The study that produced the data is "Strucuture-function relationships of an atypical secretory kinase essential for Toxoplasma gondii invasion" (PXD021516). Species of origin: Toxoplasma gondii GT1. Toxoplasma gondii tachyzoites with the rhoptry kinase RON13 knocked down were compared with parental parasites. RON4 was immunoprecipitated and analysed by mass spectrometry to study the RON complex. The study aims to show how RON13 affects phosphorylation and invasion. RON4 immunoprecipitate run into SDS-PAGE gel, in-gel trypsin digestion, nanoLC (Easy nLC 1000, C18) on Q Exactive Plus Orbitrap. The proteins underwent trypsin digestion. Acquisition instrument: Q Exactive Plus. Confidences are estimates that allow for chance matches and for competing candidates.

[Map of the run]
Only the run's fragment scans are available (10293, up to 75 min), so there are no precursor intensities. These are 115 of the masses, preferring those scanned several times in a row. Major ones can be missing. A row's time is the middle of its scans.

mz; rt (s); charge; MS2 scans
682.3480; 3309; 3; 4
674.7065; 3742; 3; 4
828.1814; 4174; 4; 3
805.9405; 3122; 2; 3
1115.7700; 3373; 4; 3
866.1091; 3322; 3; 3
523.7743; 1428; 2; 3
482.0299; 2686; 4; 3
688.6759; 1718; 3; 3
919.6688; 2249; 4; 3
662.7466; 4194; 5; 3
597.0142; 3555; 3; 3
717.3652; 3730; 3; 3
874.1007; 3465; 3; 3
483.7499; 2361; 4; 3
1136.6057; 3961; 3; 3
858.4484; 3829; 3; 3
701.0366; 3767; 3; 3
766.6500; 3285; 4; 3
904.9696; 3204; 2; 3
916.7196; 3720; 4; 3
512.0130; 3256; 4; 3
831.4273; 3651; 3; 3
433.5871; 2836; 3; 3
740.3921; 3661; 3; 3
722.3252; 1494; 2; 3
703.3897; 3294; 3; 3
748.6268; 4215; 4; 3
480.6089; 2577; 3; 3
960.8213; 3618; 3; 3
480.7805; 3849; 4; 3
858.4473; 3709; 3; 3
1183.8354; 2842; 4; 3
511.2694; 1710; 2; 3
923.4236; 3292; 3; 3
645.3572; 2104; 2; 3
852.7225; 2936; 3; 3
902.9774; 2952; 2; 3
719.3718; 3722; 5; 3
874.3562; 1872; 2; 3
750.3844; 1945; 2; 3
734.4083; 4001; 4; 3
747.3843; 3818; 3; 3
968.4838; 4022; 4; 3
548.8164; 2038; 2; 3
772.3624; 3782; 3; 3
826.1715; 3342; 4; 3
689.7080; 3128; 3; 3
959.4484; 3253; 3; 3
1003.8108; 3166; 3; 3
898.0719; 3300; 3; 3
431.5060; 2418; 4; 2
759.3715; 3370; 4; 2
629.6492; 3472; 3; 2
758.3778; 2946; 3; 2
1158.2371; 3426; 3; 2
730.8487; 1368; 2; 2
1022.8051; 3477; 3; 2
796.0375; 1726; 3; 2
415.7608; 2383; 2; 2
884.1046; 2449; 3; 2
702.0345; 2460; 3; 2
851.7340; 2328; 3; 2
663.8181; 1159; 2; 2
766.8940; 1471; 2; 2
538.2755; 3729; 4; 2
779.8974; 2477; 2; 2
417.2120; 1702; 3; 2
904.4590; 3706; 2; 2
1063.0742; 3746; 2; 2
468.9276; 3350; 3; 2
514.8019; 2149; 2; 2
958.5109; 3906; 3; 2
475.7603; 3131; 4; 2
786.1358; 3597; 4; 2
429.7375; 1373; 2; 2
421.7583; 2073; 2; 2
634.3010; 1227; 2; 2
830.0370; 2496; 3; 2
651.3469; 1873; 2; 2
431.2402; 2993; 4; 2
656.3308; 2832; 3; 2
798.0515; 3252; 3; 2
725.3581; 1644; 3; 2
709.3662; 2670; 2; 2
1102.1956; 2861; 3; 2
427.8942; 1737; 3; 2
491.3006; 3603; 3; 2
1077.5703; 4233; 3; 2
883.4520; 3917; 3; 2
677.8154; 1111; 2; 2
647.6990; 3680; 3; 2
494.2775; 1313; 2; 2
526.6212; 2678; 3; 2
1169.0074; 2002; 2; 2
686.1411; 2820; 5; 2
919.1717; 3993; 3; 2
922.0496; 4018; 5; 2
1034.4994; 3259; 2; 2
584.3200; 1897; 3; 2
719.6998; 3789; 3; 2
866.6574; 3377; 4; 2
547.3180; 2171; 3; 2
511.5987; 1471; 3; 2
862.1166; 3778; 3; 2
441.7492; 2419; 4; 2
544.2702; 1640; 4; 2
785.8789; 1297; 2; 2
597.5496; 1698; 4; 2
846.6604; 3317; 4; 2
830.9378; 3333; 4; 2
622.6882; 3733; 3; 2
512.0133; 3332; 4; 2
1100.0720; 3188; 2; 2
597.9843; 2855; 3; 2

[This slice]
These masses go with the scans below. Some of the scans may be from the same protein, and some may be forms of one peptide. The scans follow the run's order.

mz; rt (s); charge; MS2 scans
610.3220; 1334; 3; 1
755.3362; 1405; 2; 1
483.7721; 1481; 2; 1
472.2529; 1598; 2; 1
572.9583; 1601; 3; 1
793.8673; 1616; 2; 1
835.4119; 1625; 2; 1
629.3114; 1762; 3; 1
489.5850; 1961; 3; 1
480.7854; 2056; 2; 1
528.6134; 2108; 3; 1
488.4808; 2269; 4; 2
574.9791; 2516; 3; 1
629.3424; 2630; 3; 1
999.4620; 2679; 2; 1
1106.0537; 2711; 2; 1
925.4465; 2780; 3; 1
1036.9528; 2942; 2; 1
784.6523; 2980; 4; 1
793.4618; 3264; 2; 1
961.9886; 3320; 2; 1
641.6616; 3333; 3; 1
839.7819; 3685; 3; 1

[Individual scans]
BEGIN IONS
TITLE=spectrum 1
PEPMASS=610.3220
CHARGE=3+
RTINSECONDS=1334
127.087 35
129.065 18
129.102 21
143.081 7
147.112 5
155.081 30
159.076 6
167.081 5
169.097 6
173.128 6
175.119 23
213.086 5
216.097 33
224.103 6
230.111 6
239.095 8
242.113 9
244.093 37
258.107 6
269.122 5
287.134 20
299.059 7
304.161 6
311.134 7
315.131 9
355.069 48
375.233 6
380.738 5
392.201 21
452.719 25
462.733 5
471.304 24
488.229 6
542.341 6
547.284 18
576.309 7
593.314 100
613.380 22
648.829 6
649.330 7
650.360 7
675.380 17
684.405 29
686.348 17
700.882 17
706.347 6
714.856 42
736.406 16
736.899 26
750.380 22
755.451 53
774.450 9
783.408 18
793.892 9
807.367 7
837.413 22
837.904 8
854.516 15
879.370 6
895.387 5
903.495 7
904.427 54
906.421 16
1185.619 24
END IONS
Peaks accounted for:
175.119	y1+
471.304	y4+
542.341	y5+
613.380	y6+
684.405	y7+
755.451	y8+
854.516	y9+
650.360	y13++
700.882	y14++
736.406	y15++
143.081	b2+
230.111	b3+
269.122	internal-ASQ-H2O
287.134	internal-ASQ
Likeliest peptide: AASQATSEQTVAAAAPAKR (99%)
Apparently also in the isolation window: GPSSAGGEPNAEVKGDVTR, charge 3, m/z 609.97; its peaks: b2+ 155.081, b3+ 242.113, y3+ 375.233, y5+ 547.284, y6+ 675.380, y7+ 774.450, y11+ 1185.619

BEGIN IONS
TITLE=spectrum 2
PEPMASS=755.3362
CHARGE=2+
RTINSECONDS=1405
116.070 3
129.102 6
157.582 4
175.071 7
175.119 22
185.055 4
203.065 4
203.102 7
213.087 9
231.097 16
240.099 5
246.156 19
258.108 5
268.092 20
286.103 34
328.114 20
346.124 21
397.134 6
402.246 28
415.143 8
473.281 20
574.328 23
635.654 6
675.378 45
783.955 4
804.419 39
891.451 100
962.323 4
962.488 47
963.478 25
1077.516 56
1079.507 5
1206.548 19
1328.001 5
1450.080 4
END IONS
Peaks accounted for:
175.119	y1+
246.156	y2+
402.246	y4+
473.281	y5+
574.328	y6+
675.378	y7+
804.419	y8+
891.451	y9+
962.488	y10+
1077.516	y11+
1206.548	y12+
203.065	b2+
185.055	b2-H2O+
286.103	b3-H2O+
415.143	b4-H2O+
175.071	a2+
203.102	internal-TT
213.087	internal-TE-H2O
231.097	internal-TE
328.114	internal-TED-H2O
346.124	internal-TED
Likeliest peptide: DSTEDASETTAGVAR (99%)

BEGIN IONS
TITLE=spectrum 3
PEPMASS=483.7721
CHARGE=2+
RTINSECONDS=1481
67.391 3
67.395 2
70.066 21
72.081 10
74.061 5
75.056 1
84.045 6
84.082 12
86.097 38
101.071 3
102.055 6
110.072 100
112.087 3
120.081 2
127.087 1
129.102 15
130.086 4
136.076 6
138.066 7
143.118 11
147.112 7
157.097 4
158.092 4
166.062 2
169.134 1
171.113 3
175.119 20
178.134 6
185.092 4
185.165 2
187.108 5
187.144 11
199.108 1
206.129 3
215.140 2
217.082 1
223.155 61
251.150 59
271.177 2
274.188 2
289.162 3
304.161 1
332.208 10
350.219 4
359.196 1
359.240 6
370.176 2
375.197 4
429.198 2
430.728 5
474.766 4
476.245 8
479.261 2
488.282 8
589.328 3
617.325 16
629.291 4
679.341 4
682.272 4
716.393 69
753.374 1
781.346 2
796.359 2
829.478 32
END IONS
Peaks accounted for:
175.119	y1+
359.240	y3+
488.282	y4+
617.325	y5+
716.393	y6+
829.478	y7+
251.150	b2+
350.219	b3+
479.261	b4+
679.341	b6+
158.092	y1-NH3+
271.177	y2-NH3+
332.208	b3-H2O+
223.155	a2+
474.766	precursor-H2O++
429.198	internal-VEEA
72.081	immonium V
84.045	immonium E-H2O
86.097	immonium L/I
102.055	immonium E
110.072	immonium H
112.087	immonium R-NH3
Likeliest peptide: HLVEEALR (99%)

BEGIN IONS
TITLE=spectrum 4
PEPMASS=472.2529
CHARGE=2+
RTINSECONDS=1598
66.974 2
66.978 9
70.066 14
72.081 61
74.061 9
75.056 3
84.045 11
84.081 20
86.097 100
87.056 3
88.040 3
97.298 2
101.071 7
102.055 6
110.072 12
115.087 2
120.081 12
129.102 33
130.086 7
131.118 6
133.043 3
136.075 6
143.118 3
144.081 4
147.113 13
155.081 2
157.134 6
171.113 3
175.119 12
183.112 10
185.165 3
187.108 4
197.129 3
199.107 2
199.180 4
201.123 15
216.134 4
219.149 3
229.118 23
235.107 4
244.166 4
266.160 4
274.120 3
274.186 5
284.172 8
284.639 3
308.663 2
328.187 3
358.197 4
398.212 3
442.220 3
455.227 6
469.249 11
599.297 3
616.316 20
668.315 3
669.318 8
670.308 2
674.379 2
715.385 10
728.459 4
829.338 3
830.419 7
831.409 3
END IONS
Peaks accounted for:
147.113	y1+
284.172	y2+
398.212	y3+
469.249	y4+
616.316	y5+
308.663	y5++
715.385	y6+
358.197	y6++
830.419	y7+
229.118	b2+
328.187	b3+
129.102	y1-H2O+
130.086	y1-NH3+
266.160	y2-H2O+
599.297	y5-NH3+
201.123	a2+
72.081	immonium V
84.081	immonium K-NH3
86.097	immonium L/I
87.056	immonium N
88.040	immonium D
110.072	immonium H
120.081	immonium F
Likeliest peptide: LDVFANHK (99%)

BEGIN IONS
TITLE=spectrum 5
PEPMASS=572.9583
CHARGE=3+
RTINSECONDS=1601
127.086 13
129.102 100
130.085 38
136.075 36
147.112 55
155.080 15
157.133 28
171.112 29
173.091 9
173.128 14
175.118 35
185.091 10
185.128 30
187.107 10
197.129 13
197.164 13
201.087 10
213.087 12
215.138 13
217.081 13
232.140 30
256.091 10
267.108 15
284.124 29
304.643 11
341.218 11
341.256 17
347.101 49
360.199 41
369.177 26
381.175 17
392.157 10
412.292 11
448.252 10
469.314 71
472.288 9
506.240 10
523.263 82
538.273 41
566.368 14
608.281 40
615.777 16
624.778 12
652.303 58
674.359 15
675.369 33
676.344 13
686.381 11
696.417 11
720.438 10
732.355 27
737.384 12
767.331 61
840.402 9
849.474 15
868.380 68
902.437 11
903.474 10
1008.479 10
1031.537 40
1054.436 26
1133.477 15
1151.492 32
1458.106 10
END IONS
Peaks accounted for:
175.118	y1+
232.140	y2+
360.199	y3+
523.263	y4+
652.303	y5+
767.331	y6+
868.380	y7+
1054.436	y9+
1151.492	y10+
624.778	y11++
341.256	b3+
412.292	b4+
469.314	b5+
566.368	b6+
720.438	b8+
849.474	b9+
506.240	y4-NH3+
1133.477	y10-H2O+
615.777	y11-H2O++
127.086	internal-GP-CO
155.080	internal-GP
157.133	internal-LA-CO
185.128	internal-LA
217.081	internal-TD
284.124	internal-PGE
341.218	internal-VLAG
381.175	internal-PPGE
136.075	immonium Y
Likeliest peptide: KVLAGPPGETDEYQGR (99%)

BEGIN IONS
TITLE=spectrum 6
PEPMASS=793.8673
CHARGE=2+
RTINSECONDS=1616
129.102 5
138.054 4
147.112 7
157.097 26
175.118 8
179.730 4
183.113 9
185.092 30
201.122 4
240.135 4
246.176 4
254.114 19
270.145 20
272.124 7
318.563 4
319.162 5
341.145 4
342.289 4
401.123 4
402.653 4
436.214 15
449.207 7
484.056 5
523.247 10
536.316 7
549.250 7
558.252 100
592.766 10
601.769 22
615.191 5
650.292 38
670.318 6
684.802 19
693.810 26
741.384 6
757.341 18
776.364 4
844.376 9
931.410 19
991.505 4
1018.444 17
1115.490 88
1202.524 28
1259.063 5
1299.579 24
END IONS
Peaks accounted for:
175.118	y1+
436.214	y4+
523.247	y5+
670.318	y6+
757.341	y7+
844.376	y8+
931.410	y9+
1018.444	y10+
1115.490	y11+
558.252	y11++
1202.524	y12+
601.769	y12++
1299.579	y13+
650.292	y13++
693.810	y14++
201.122	b2+
549.250	y11-H2O++
592.766	y12-H2O++
684.802	y14-H2O++
183.113	b2-H2O+
270.145	b3-H2O+
157.097	internal-SP-CO
185.092	internal-SP
254.114	internal-SSP-H2O
272.124	internal-SSP
Likeliest peptide: LSSPSPSSSSFSSSSR (99%)

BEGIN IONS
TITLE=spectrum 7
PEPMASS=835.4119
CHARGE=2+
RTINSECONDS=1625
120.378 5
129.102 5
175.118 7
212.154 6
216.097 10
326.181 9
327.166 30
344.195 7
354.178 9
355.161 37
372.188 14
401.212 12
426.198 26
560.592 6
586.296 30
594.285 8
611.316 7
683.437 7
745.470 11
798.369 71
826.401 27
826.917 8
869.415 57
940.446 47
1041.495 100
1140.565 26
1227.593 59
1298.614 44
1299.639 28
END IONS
Peaks accounted for:
175.118	y1+
401.212	y3+
586.296	y6+
798.369	y8+
869.415	y9+
940.446	y10+
1041.495	y11+
1140.565	y12+
1227.593	y13+
1298.614	y14+
216.097	b2+
372.188	b4+
354.178	b4-H2O+
355.161	b4-NH3+
426.198	b5-NH3+
611.316	b7-H2O+
344.195	a4+
826.401	precursor-H2O++
Likeliest peptide: QSGVASVTAAPDGGAPER (99%)

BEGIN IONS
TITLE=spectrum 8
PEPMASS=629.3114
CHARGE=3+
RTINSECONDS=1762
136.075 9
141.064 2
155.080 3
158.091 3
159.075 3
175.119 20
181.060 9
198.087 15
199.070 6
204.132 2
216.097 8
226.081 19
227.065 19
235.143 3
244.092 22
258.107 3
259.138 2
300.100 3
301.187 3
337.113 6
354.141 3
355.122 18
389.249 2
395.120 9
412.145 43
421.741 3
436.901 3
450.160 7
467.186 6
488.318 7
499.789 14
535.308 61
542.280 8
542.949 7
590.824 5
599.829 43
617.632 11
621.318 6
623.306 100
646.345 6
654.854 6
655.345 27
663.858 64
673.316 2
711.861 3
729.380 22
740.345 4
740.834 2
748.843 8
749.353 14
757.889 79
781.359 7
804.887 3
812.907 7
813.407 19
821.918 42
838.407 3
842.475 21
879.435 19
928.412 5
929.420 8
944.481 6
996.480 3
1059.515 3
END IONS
Peaks accounted for:
175.119	y1+
389.249	y3+
488.318	y4+
842.475	y7+
421.741	y7++
499.789	y8++
535.308	y9++
599.829	y10++
663.858	y11++
729.380	y12++
757.889	y13++
821.918	y14++
879.435	y15++
244.092	b2+
158.091	y1-NH3+
259.138	y2-NH3+
590.824	y10-H2O++
654.854	y11-H2O++
655.345	y11-NH3++
812.907	y14-H2O++
813.407	y14-NH3++
226.081	b2-H2O+
227.065	b2-NH3+
354.141	b3-H2O+
355.122	b3-NH3+
412.145	b4-NH3+
740.834	b13-NH3++
216.097	a2+
623.306	precursor-H2O+++
258.107	internal-QE
Likeliest peptide: QDQGMQEARPQEVLTR (99%)

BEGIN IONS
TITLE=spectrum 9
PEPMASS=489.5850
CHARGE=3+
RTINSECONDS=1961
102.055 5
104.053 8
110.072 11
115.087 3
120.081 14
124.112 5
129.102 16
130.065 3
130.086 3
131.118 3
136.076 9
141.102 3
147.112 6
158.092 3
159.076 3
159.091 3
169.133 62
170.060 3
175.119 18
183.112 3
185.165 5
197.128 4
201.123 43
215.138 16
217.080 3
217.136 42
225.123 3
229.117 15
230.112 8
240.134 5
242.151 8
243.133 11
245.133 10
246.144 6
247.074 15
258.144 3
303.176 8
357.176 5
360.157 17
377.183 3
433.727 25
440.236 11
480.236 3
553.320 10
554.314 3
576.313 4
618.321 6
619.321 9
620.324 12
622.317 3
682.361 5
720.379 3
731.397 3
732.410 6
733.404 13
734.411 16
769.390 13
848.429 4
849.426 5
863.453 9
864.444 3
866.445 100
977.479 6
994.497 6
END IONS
Peaks accounted for:
175.119	y1+
303.176	y2+
440.236	y3+
553.320	y4+
682.361	y5+
769.390	y6+
866.445	y7+
433.727	y7++
994.497	y8+
245.133	b2+
360.157	b3+
158.092	y1-NH3+
848.429	y7-H2O+
849.426	y7-NH3+
977.479	y8-NH3+
217.136	a2+
201.123	internal-DI-CO
215.138	internal-EL-CO
217.080	internal-SE
225.123	internal-EL-H2O
229.117	internal-DI
242.151	internal-IQ
243.133	internal-EL
247.074	internal-MD
357.176	internal-DIQ
102.055	immonium E
104.053	immonium M
110.072	immonium H
Likeliest peptide: IMDIQPSELHQR (99%)

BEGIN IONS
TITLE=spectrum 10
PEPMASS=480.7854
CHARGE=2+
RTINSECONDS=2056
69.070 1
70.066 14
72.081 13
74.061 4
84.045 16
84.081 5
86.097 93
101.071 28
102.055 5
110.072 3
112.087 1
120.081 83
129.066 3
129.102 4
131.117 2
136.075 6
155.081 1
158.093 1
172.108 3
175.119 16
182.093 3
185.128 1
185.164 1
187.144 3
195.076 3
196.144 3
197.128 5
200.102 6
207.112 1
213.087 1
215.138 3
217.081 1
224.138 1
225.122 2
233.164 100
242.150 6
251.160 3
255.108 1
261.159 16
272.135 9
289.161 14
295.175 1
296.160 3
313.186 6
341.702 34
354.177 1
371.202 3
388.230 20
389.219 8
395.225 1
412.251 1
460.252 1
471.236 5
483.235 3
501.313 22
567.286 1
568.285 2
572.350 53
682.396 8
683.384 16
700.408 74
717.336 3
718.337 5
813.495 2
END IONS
Peaks accounted for:
175.119	y1+
289.161	y2+
388.230	y3+
501.313	y4+
251.160	y4++
572.350	y5+
700.408	y6+
813.495	y7+
261.159	b2+
389.219	b3+
460.252	b4+
158.093	y1-NH3+
272.135	y2-NH3+
683.384	y6-NH3+
233.164	a2+
172.108	internal-QA-CO
185.128	internal-AL
200.102	internal-QA
242.150	internal-IQ
313.186	internal-IQA
72.081	immonium V
84.045	immonium Q-NH3
86.097	immonium L/I
101.071	immonium Q
112.087	immonium R-NH3
120.081	immonium F
Likeliest peptide: FIQALVNR (99%)

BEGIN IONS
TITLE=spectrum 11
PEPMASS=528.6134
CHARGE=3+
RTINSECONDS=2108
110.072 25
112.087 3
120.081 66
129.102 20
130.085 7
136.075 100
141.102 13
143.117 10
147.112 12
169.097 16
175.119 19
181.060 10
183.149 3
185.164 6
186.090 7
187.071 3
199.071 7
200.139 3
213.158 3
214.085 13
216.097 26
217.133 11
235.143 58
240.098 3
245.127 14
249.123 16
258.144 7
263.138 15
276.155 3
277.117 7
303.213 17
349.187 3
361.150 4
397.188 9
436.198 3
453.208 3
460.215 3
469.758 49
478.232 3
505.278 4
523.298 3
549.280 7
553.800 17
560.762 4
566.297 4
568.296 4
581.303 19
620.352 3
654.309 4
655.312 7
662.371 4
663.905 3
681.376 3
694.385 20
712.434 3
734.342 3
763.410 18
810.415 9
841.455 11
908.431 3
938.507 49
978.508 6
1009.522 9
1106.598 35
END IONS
Peaks accounted for:
147.112	y1+
303.213	y2+
581.303	y4+
694.385	y5+
841.455	y6+
938.507	y7+
469.758	y7++
505.278	y8++
1106.598	y9+
553.800	y9++
263.138	b2+
478.232	b4+
129.102	y1-H2O+
130.085	y1-NH3+
245.127	b2-H2O+
460.215	b4-H2O+
235.143	a2+
141.102	internal-PA-CO
169.097	internal-PA
216.097	internal-SQ
112.087	immonium R-NH3
120.081	immonium F
136.075	immonium Y
Likeliest peptide: VYSQPAPFIYDRK (99%)

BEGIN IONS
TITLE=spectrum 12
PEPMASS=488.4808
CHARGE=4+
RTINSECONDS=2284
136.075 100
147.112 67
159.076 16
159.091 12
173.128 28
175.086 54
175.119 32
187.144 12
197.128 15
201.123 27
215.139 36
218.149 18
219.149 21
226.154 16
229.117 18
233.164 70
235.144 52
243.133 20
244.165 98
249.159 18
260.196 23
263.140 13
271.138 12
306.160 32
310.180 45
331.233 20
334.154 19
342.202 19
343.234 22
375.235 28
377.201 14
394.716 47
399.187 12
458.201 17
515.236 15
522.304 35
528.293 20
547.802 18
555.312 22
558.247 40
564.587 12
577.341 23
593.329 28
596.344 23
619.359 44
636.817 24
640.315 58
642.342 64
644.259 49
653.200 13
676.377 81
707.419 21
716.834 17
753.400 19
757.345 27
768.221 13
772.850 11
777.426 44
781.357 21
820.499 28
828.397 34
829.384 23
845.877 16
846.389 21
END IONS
Peaks accounted for:
175.119	y1+
375.235	y3+
522.304	y4+
619.359	y5+
310.180	y5++
676.377	y6+
777.426	y7+
636.817	y11++
716.834	y12++
781.357	y13++
845.877	y14++
772.850	y13-NH3++
233.164	a2+
Likeliest peptide: FLEEC(+57.02)HDDKTGPFSLR (99%)

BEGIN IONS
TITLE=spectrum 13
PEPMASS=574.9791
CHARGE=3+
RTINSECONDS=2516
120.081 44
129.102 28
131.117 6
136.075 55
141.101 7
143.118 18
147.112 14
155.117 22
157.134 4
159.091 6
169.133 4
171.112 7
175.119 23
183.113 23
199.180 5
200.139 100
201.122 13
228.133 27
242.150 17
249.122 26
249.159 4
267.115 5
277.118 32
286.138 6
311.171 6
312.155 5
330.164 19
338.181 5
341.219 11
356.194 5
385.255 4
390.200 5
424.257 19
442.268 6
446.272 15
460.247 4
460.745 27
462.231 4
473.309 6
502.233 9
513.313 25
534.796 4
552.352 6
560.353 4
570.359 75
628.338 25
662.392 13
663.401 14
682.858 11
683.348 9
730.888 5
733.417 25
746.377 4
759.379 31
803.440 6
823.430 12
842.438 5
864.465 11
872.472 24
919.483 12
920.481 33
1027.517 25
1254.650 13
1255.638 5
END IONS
Peaks accounted for:
147.112	y1+
473.309	y4+
570.359	y5+
733.417	y6+
864.465	y7+
1027.517	y8+
1254.650	y11+
228.133	b2+
341.219	b3+
129.102	y1-H2O+
552.352	y5-H2O+
682.858	y12-H2O++
683.348	y12-NH3++
842.438	b8-NH3+
200.139	a2+
356.194	internal-LQGG
424.257	internal-PPTK
136.075	immonium Y
Likeliest peptide: NLLQGGIYMYPPTKK (99%)

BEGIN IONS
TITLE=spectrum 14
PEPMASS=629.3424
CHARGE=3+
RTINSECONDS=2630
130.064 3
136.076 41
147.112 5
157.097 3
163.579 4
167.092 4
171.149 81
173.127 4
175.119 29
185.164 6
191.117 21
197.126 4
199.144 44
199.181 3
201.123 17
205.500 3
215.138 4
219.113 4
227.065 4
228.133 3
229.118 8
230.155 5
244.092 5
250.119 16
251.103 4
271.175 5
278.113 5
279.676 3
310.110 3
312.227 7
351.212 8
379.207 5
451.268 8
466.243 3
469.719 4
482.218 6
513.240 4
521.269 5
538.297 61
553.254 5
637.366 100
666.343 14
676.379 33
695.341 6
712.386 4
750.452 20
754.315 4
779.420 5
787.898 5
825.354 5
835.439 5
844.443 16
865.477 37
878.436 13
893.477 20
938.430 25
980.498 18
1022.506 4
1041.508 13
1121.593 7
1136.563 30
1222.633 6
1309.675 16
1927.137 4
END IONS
Peaks accounted for:
175.119	y1+
451.268	y3+
538.297	y4+
637.366	y5+
750.452	y6+
865.477	y7+
1121.593	y10+
1222.633	y11+
1309.675	y12+
787.898	y15++
844.443	y16++
199.144	b2+
312.227	b3+
893.477	b10+
1136.563	b12+
271.175	y2-NH3+
521.269	y4-NH3+
835.439	y16-H2O++
666.343	b14-NH3++
171.149	a2+
201.123	internal-DI-CO
229.118	internal-DI
244.092	internal-QD
251.103	internal-SY
379.207	internal-LAGH
136.076	immonium Y
Likeliest peptide: VVLAGHSTGAQDIVSYLR (99%)

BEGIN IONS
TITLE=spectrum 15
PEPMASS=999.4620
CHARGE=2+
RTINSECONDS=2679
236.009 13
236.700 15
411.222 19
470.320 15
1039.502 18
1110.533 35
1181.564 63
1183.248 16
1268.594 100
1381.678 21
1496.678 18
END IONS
Peaks accounted for:
411.222	y3+
1110.533	y9+
1181.564	y10+
1268.594	y11+
1381.678	y12+
Likeliest peptide: VSEDADLSAAEQLEETYK (90%)

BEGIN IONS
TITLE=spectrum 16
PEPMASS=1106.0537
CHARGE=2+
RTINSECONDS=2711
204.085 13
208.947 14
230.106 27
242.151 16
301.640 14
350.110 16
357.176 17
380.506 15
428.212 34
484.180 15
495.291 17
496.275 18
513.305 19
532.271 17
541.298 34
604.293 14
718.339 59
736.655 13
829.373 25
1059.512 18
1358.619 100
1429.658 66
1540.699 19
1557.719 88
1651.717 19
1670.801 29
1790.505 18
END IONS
Peaks accounted for:
532.271	y4+
718.339	y6+
1059.512	y9+
1358.619	y12+
1429.658	y13+
1557.719	y15+
1670.801	y16+
242.151	b3+
428.212	b5+
541.298	b6+
829.373	y7-NH3+
1540.699	y15-NH3+
513.305	a6+
357.176	internal-GLAD
Likeliest peptide: AGLADILGAAGNQNVQGEEQQK (90%)

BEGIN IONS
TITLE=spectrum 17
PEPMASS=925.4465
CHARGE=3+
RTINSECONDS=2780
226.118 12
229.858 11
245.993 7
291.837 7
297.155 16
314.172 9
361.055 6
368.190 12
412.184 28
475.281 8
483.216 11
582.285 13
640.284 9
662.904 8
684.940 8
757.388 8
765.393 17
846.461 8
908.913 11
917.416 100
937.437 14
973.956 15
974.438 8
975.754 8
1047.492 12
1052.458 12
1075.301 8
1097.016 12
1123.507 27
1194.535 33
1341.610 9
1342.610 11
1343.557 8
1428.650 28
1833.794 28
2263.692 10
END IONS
Peaks accounted for:
765.393	y7+
937.437	y9+
1052.458	y10+
1123.507	y11+
1194.535	y12+
1341.610	y13+
1428.650	y14+
1833.794	y18+
917.416	y18++
973.956	y19++
1047.492	y20++
1097.016	y21++
297.155	b3+
368.190	b4+
483.216	b5+
582.285	b6+
908.913	y18-NH3++
226.118	internal-PQ
314.172	internal-DVV
412.184	internal-PQAD
640.284	internal-PGNHSF
1342.610	y13+ isotope
Likeliest peptide: APQADVVFLPGNHSFAADGDSTAMISR (99%)

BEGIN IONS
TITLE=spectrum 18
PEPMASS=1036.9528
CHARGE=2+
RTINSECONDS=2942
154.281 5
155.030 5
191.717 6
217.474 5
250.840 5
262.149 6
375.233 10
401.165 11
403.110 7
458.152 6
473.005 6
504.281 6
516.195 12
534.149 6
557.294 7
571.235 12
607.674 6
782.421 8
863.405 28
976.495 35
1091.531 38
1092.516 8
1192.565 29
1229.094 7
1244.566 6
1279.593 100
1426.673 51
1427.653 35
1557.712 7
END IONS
Peaks accounted for:
262.149	y2+
375.233	y3+
504.281	y4+
863.405	y7+
976.495	y8+
1091.531	y9+
1192.565	y10+
1279.593	y11+
1426.673	y12+
1557.712	y13+
401.165	b4+
516.195	b5+
403.110	internal-GDDD
Likeliest peptide: LGDDDMFSTDLTEEELSR (99%)

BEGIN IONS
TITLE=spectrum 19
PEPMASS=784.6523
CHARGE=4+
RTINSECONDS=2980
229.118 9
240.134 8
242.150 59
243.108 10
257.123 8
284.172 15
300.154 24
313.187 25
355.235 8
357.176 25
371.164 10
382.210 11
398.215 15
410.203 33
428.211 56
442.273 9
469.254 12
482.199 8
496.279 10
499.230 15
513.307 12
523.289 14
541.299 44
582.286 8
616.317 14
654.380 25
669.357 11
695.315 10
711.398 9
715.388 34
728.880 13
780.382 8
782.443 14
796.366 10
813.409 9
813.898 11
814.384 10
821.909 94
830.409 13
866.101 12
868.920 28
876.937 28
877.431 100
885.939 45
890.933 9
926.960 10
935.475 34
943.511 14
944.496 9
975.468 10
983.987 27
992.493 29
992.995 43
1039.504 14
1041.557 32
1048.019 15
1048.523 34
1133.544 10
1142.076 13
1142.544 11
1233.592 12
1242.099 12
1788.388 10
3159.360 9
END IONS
Relative to scan 16, the neutral mass is about 924.49 Da heavier. Shared peaks include that scan's b3+, b5+ and b6+.
Peaks accounted for:
284.172	y2+
398.215	y3+
469.254	y4+
616.317	y5+
715.388	y6+
830.409	y7+
943.511	y8+
728.880	y12++
821.909	y14++
885.939	y15++
935.475	y16++
992.493	y17++
1142.076	y20++
242.150	b3+
313.187	b4+
428.211	b5+
541.299	b6+
654.380	b7+
711.398	b8+
782.443	b9+
300.154	y5-NH3++
813.409	y14-NH3++
876.937	y15-H2O++
877.431	y15-NH3++
926.960	y16-NH3++
983.987	y17-NH3++
1048.019	y18-NH3++
1133.544	y20-NH3++
410.203	b5-H2O+
523.289	b6-H2O+
780.382	precursor-NH3++++
229.118	internal-DI
243.108	internal-NQ
257.123	internal-QQ
355.235	internal-ILGA
357.176	internal-GLAD
371.164	internal-AGNQ
992.995	y17++ isotope
1048.523	y18-NH3++ isotope
Likeliest peptide: AGLADILGAAGNQNVQGEEQQKLDVFANHK (99%)

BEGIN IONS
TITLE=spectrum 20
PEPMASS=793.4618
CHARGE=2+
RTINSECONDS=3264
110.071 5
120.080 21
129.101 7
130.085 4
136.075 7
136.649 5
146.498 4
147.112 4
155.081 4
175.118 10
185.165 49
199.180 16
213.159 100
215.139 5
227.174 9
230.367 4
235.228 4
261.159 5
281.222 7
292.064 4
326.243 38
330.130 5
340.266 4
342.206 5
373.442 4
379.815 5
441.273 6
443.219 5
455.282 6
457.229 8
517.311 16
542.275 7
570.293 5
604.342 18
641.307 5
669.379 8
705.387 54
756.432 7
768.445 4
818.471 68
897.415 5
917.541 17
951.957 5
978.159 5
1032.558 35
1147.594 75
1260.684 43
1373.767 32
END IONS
Peaks accounted for:
175.118	y1+
517.311	y5+
604.342	y6+
705.387	y7+
818.471	y8+
917.541	y9+
1032.558	y10+
1147.594	y11+
1260.684	y12+
1373.767	y13+
213.159	b2+
326.243	b3+
669.379	b6+
768.445	b7+
185.165	a2+
199.180	internal-LL-CO
215.139	internal-LT
227.174	internal-LL
330.130	internal-DDV
455.282	internal-LLLD
457.229	internal-LLDD
Likeliest peptide: VLLLDDVLTSGTAIR (99%)

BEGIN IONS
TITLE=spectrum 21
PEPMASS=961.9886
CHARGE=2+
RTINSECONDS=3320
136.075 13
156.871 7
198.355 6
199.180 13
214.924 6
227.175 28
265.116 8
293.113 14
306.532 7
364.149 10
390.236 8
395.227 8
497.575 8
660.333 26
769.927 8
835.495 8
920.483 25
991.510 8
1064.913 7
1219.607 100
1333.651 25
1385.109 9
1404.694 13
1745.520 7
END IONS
Peaks accounted for:
660.333	y7+
920.483	y9+
991.510	y10+
1219.607	y12+
1333.651	y13+
1404.694	y14+
227.175	b2+
390.236	b3+
199.180	a2+
265.116	internal-YE-CO
293.113	internal-YE
364.149	internal-YEA
136.075	immonium Y
Likeliest peptide: LLYEANPMAFLAEQAGGK (90%)

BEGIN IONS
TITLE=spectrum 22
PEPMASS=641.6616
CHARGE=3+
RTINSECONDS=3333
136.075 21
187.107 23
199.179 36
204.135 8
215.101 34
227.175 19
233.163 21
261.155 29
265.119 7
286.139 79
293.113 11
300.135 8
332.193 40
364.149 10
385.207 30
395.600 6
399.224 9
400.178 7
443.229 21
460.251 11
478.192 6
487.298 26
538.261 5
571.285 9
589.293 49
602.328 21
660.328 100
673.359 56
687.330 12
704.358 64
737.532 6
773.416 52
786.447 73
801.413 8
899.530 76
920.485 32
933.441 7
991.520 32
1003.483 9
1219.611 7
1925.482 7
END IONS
The same neutral mass as scan 21, in a different charge state and at about the same time. Recurring here: scan 21's b2+, y7+, y9+, y10+ and y12+.
Peaks accounted for:
204.135	y2+
261.155	y3+
332.193	y4+
460.251	y5+
589.293	y6+
660.328	y7+
773.416	y8+
920.485	y9+
991.520	y10+
1219.611	y12+
227.175	b2+
704.358	b6+
801.413	b7+
1003.483	b9+
187.107	y2-NH3+
443.229	y5-NH3+
571.285	y6-H2O+
687.330	b6-NH3+
199.179	a2+
265.119	internal-YE-CO
293.113	internal-YE
300.135	internal-PMA
364.149	internal-YEA
478.192	internal-YEAN
136.075	immonium Y
Likeliest peptide: LLYEANPMAFLAEQAGGK (99%)
Apparently also in the isolation window: DVAVLLADALQR, charge 2, m/z 642.37; its peaks: b2+ 215.101, b3+ 286.139, b4+ 385.207, y4+ 487.298, y5+ 602.328, y6+ 673.359, y7+ 786.447, y8+ 899.530

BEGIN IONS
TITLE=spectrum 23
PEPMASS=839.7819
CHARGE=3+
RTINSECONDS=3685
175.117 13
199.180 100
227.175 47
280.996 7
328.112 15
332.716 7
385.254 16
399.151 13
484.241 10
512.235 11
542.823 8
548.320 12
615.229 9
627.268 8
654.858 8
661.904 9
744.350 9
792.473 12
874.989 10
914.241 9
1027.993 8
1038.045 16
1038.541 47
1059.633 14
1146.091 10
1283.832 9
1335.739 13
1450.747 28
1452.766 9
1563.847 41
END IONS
Peaks accounted for:
175.117	y1+
385.254	y3+
548.320	y4+
1059.633	y9+
1335.739	y11+
1450.747	y12+
1563.847	y13+
1038.045	y18++
1146.091	y20++
227.175	b2+
199.180	a2+
328.112	internal-DPD
399.151	internal-PDDA
512.235	internal-PDDAI
Likeliest peptide: IITDPDDAIIDFEGVINKYPLR (90%)

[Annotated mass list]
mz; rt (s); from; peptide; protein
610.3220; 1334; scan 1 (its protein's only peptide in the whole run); AASQATSEQTVAAAAPAKR; Transmembrane protein (S7UY85) (rests on one peptide)
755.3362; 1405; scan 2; DSTEDASETTAGVAR; Heavy metal translocating P-type ATPase subfamily protein (S7WB84)
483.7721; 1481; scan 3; HLVEEALR; Uncharacterized protein (A0A125YTY1)
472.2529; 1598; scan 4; LDVFANHK; fructose-bisphosphatase (A0A125YGG2)
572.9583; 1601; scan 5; KVLAGPPGETDEYQGR; orotate phosphoribosyltransferase (A0A125YGM4)
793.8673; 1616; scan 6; LSSPSPSSSSFSSSSR; Heavy metal translocating P-type ATPase subfamily protein (S7WB84)
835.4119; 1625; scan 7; QSGVASVTAAPDGGAPER; Heavy metal translocating P-type ATPase subfamily protein (S7WB84)
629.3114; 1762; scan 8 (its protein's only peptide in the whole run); QDQGMQEARPQEVLTR; Rhoptry protein ROP6 (A0A125YKF2) (rests on one peptide)
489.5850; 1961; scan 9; IMDIQPSELHQR; fructose-bisphosphatase (A0A125YGG2)
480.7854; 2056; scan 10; FIQALVNR; fructose-bisphosphatase (A0A125YGG2)
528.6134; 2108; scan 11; VYSQPAPFIYDRK; orotate phosphoribosyltransferase (A0A125YGM4)
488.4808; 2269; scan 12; FLEEC(+57.02)HDDKTGPFSLR; fructose-bisphosphatase (A0A125YGG2)
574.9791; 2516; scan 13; NLLQGGIYMYPPTKK; fructose-bisphosphatase (A0A125YGG2)
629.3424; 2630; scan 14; VVLAGHSTGAQDIVSYLR; Uncharacterized protein (A0A125YTY1)
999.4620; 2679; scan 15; VSEDADLSAAEQLEETYK; orotate phosphoribosyltransferase (A0A125YGM4)
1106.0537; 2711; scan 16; AGLADILGAAGNQNVQGEEQQK; fructose-bisphosphatase (A0A125YGG2)
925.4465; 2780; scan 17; APQADVVFLPGNHSFAADGDSTAMISR; Uncharacterized protein (A0A125YTY1)
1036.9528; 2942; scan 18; LGDDDMFSTDLTEEELSR; Uncharacterized protein (A0A125YTY1)
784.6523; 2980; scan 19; AGLADILGAAGNQNVQGEEQQKLDVFANHK; fructose-bisphosphatase (A0A125YGG2)
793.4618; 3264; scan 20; VLLLDDVLTSGTAIR; orotate phosphoribosyltransferase (A0A125YGM4)
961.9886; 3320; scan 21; LLYEANPMAFLAEQAGGK; fructose-bisphosphatase (A0A125YGG2)
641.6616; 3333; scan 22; LLYEANPMAFLAEQAGGK; fructose-bisphosphatase (A0A125YGG2)
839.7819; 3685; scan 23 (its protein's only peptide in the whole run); IITDPDDAIIDFEGVINKYPLR; Signal peptidase complex subunit 3 (A0A125YZH3) (rests on one peptide)

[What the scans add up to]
- Scans 2, 6 and 7: 3 peptides of Heavy metal translocating P-type ATPase subfamily protein (TGGT1_201150, S7WB84). These scans cover residues 406-423, 1313-1328 and 1385-1399 of its 1965 residues.
- Scans 3, 14, 17 and 18: 4 peptides of Uncharacterized protein (TGGT1_279380, A0A125YTY1). These scans cover residues 133-150, 187-194, 226-243 and 284-310 of its 320 residues.
- Scans 4, 9, 10, 12, 13, 16, 19, 21 and 22: 8 peptides of fructose-bisphosphatase (TGGT1_247510, A0A125YGG2). These scans cover residues 83-120, 258-273, 285-299, 307-324 and 332-343 of its 381 residues.
- Scans 5, 11, 15 and 20: 4 peptides of orotate phosphoribosyltransferase (TGGT1_259660, A0A125YGM4). These scans cover residues 16-31, 120-132, 167-181 and 209-226 of its 283 residues.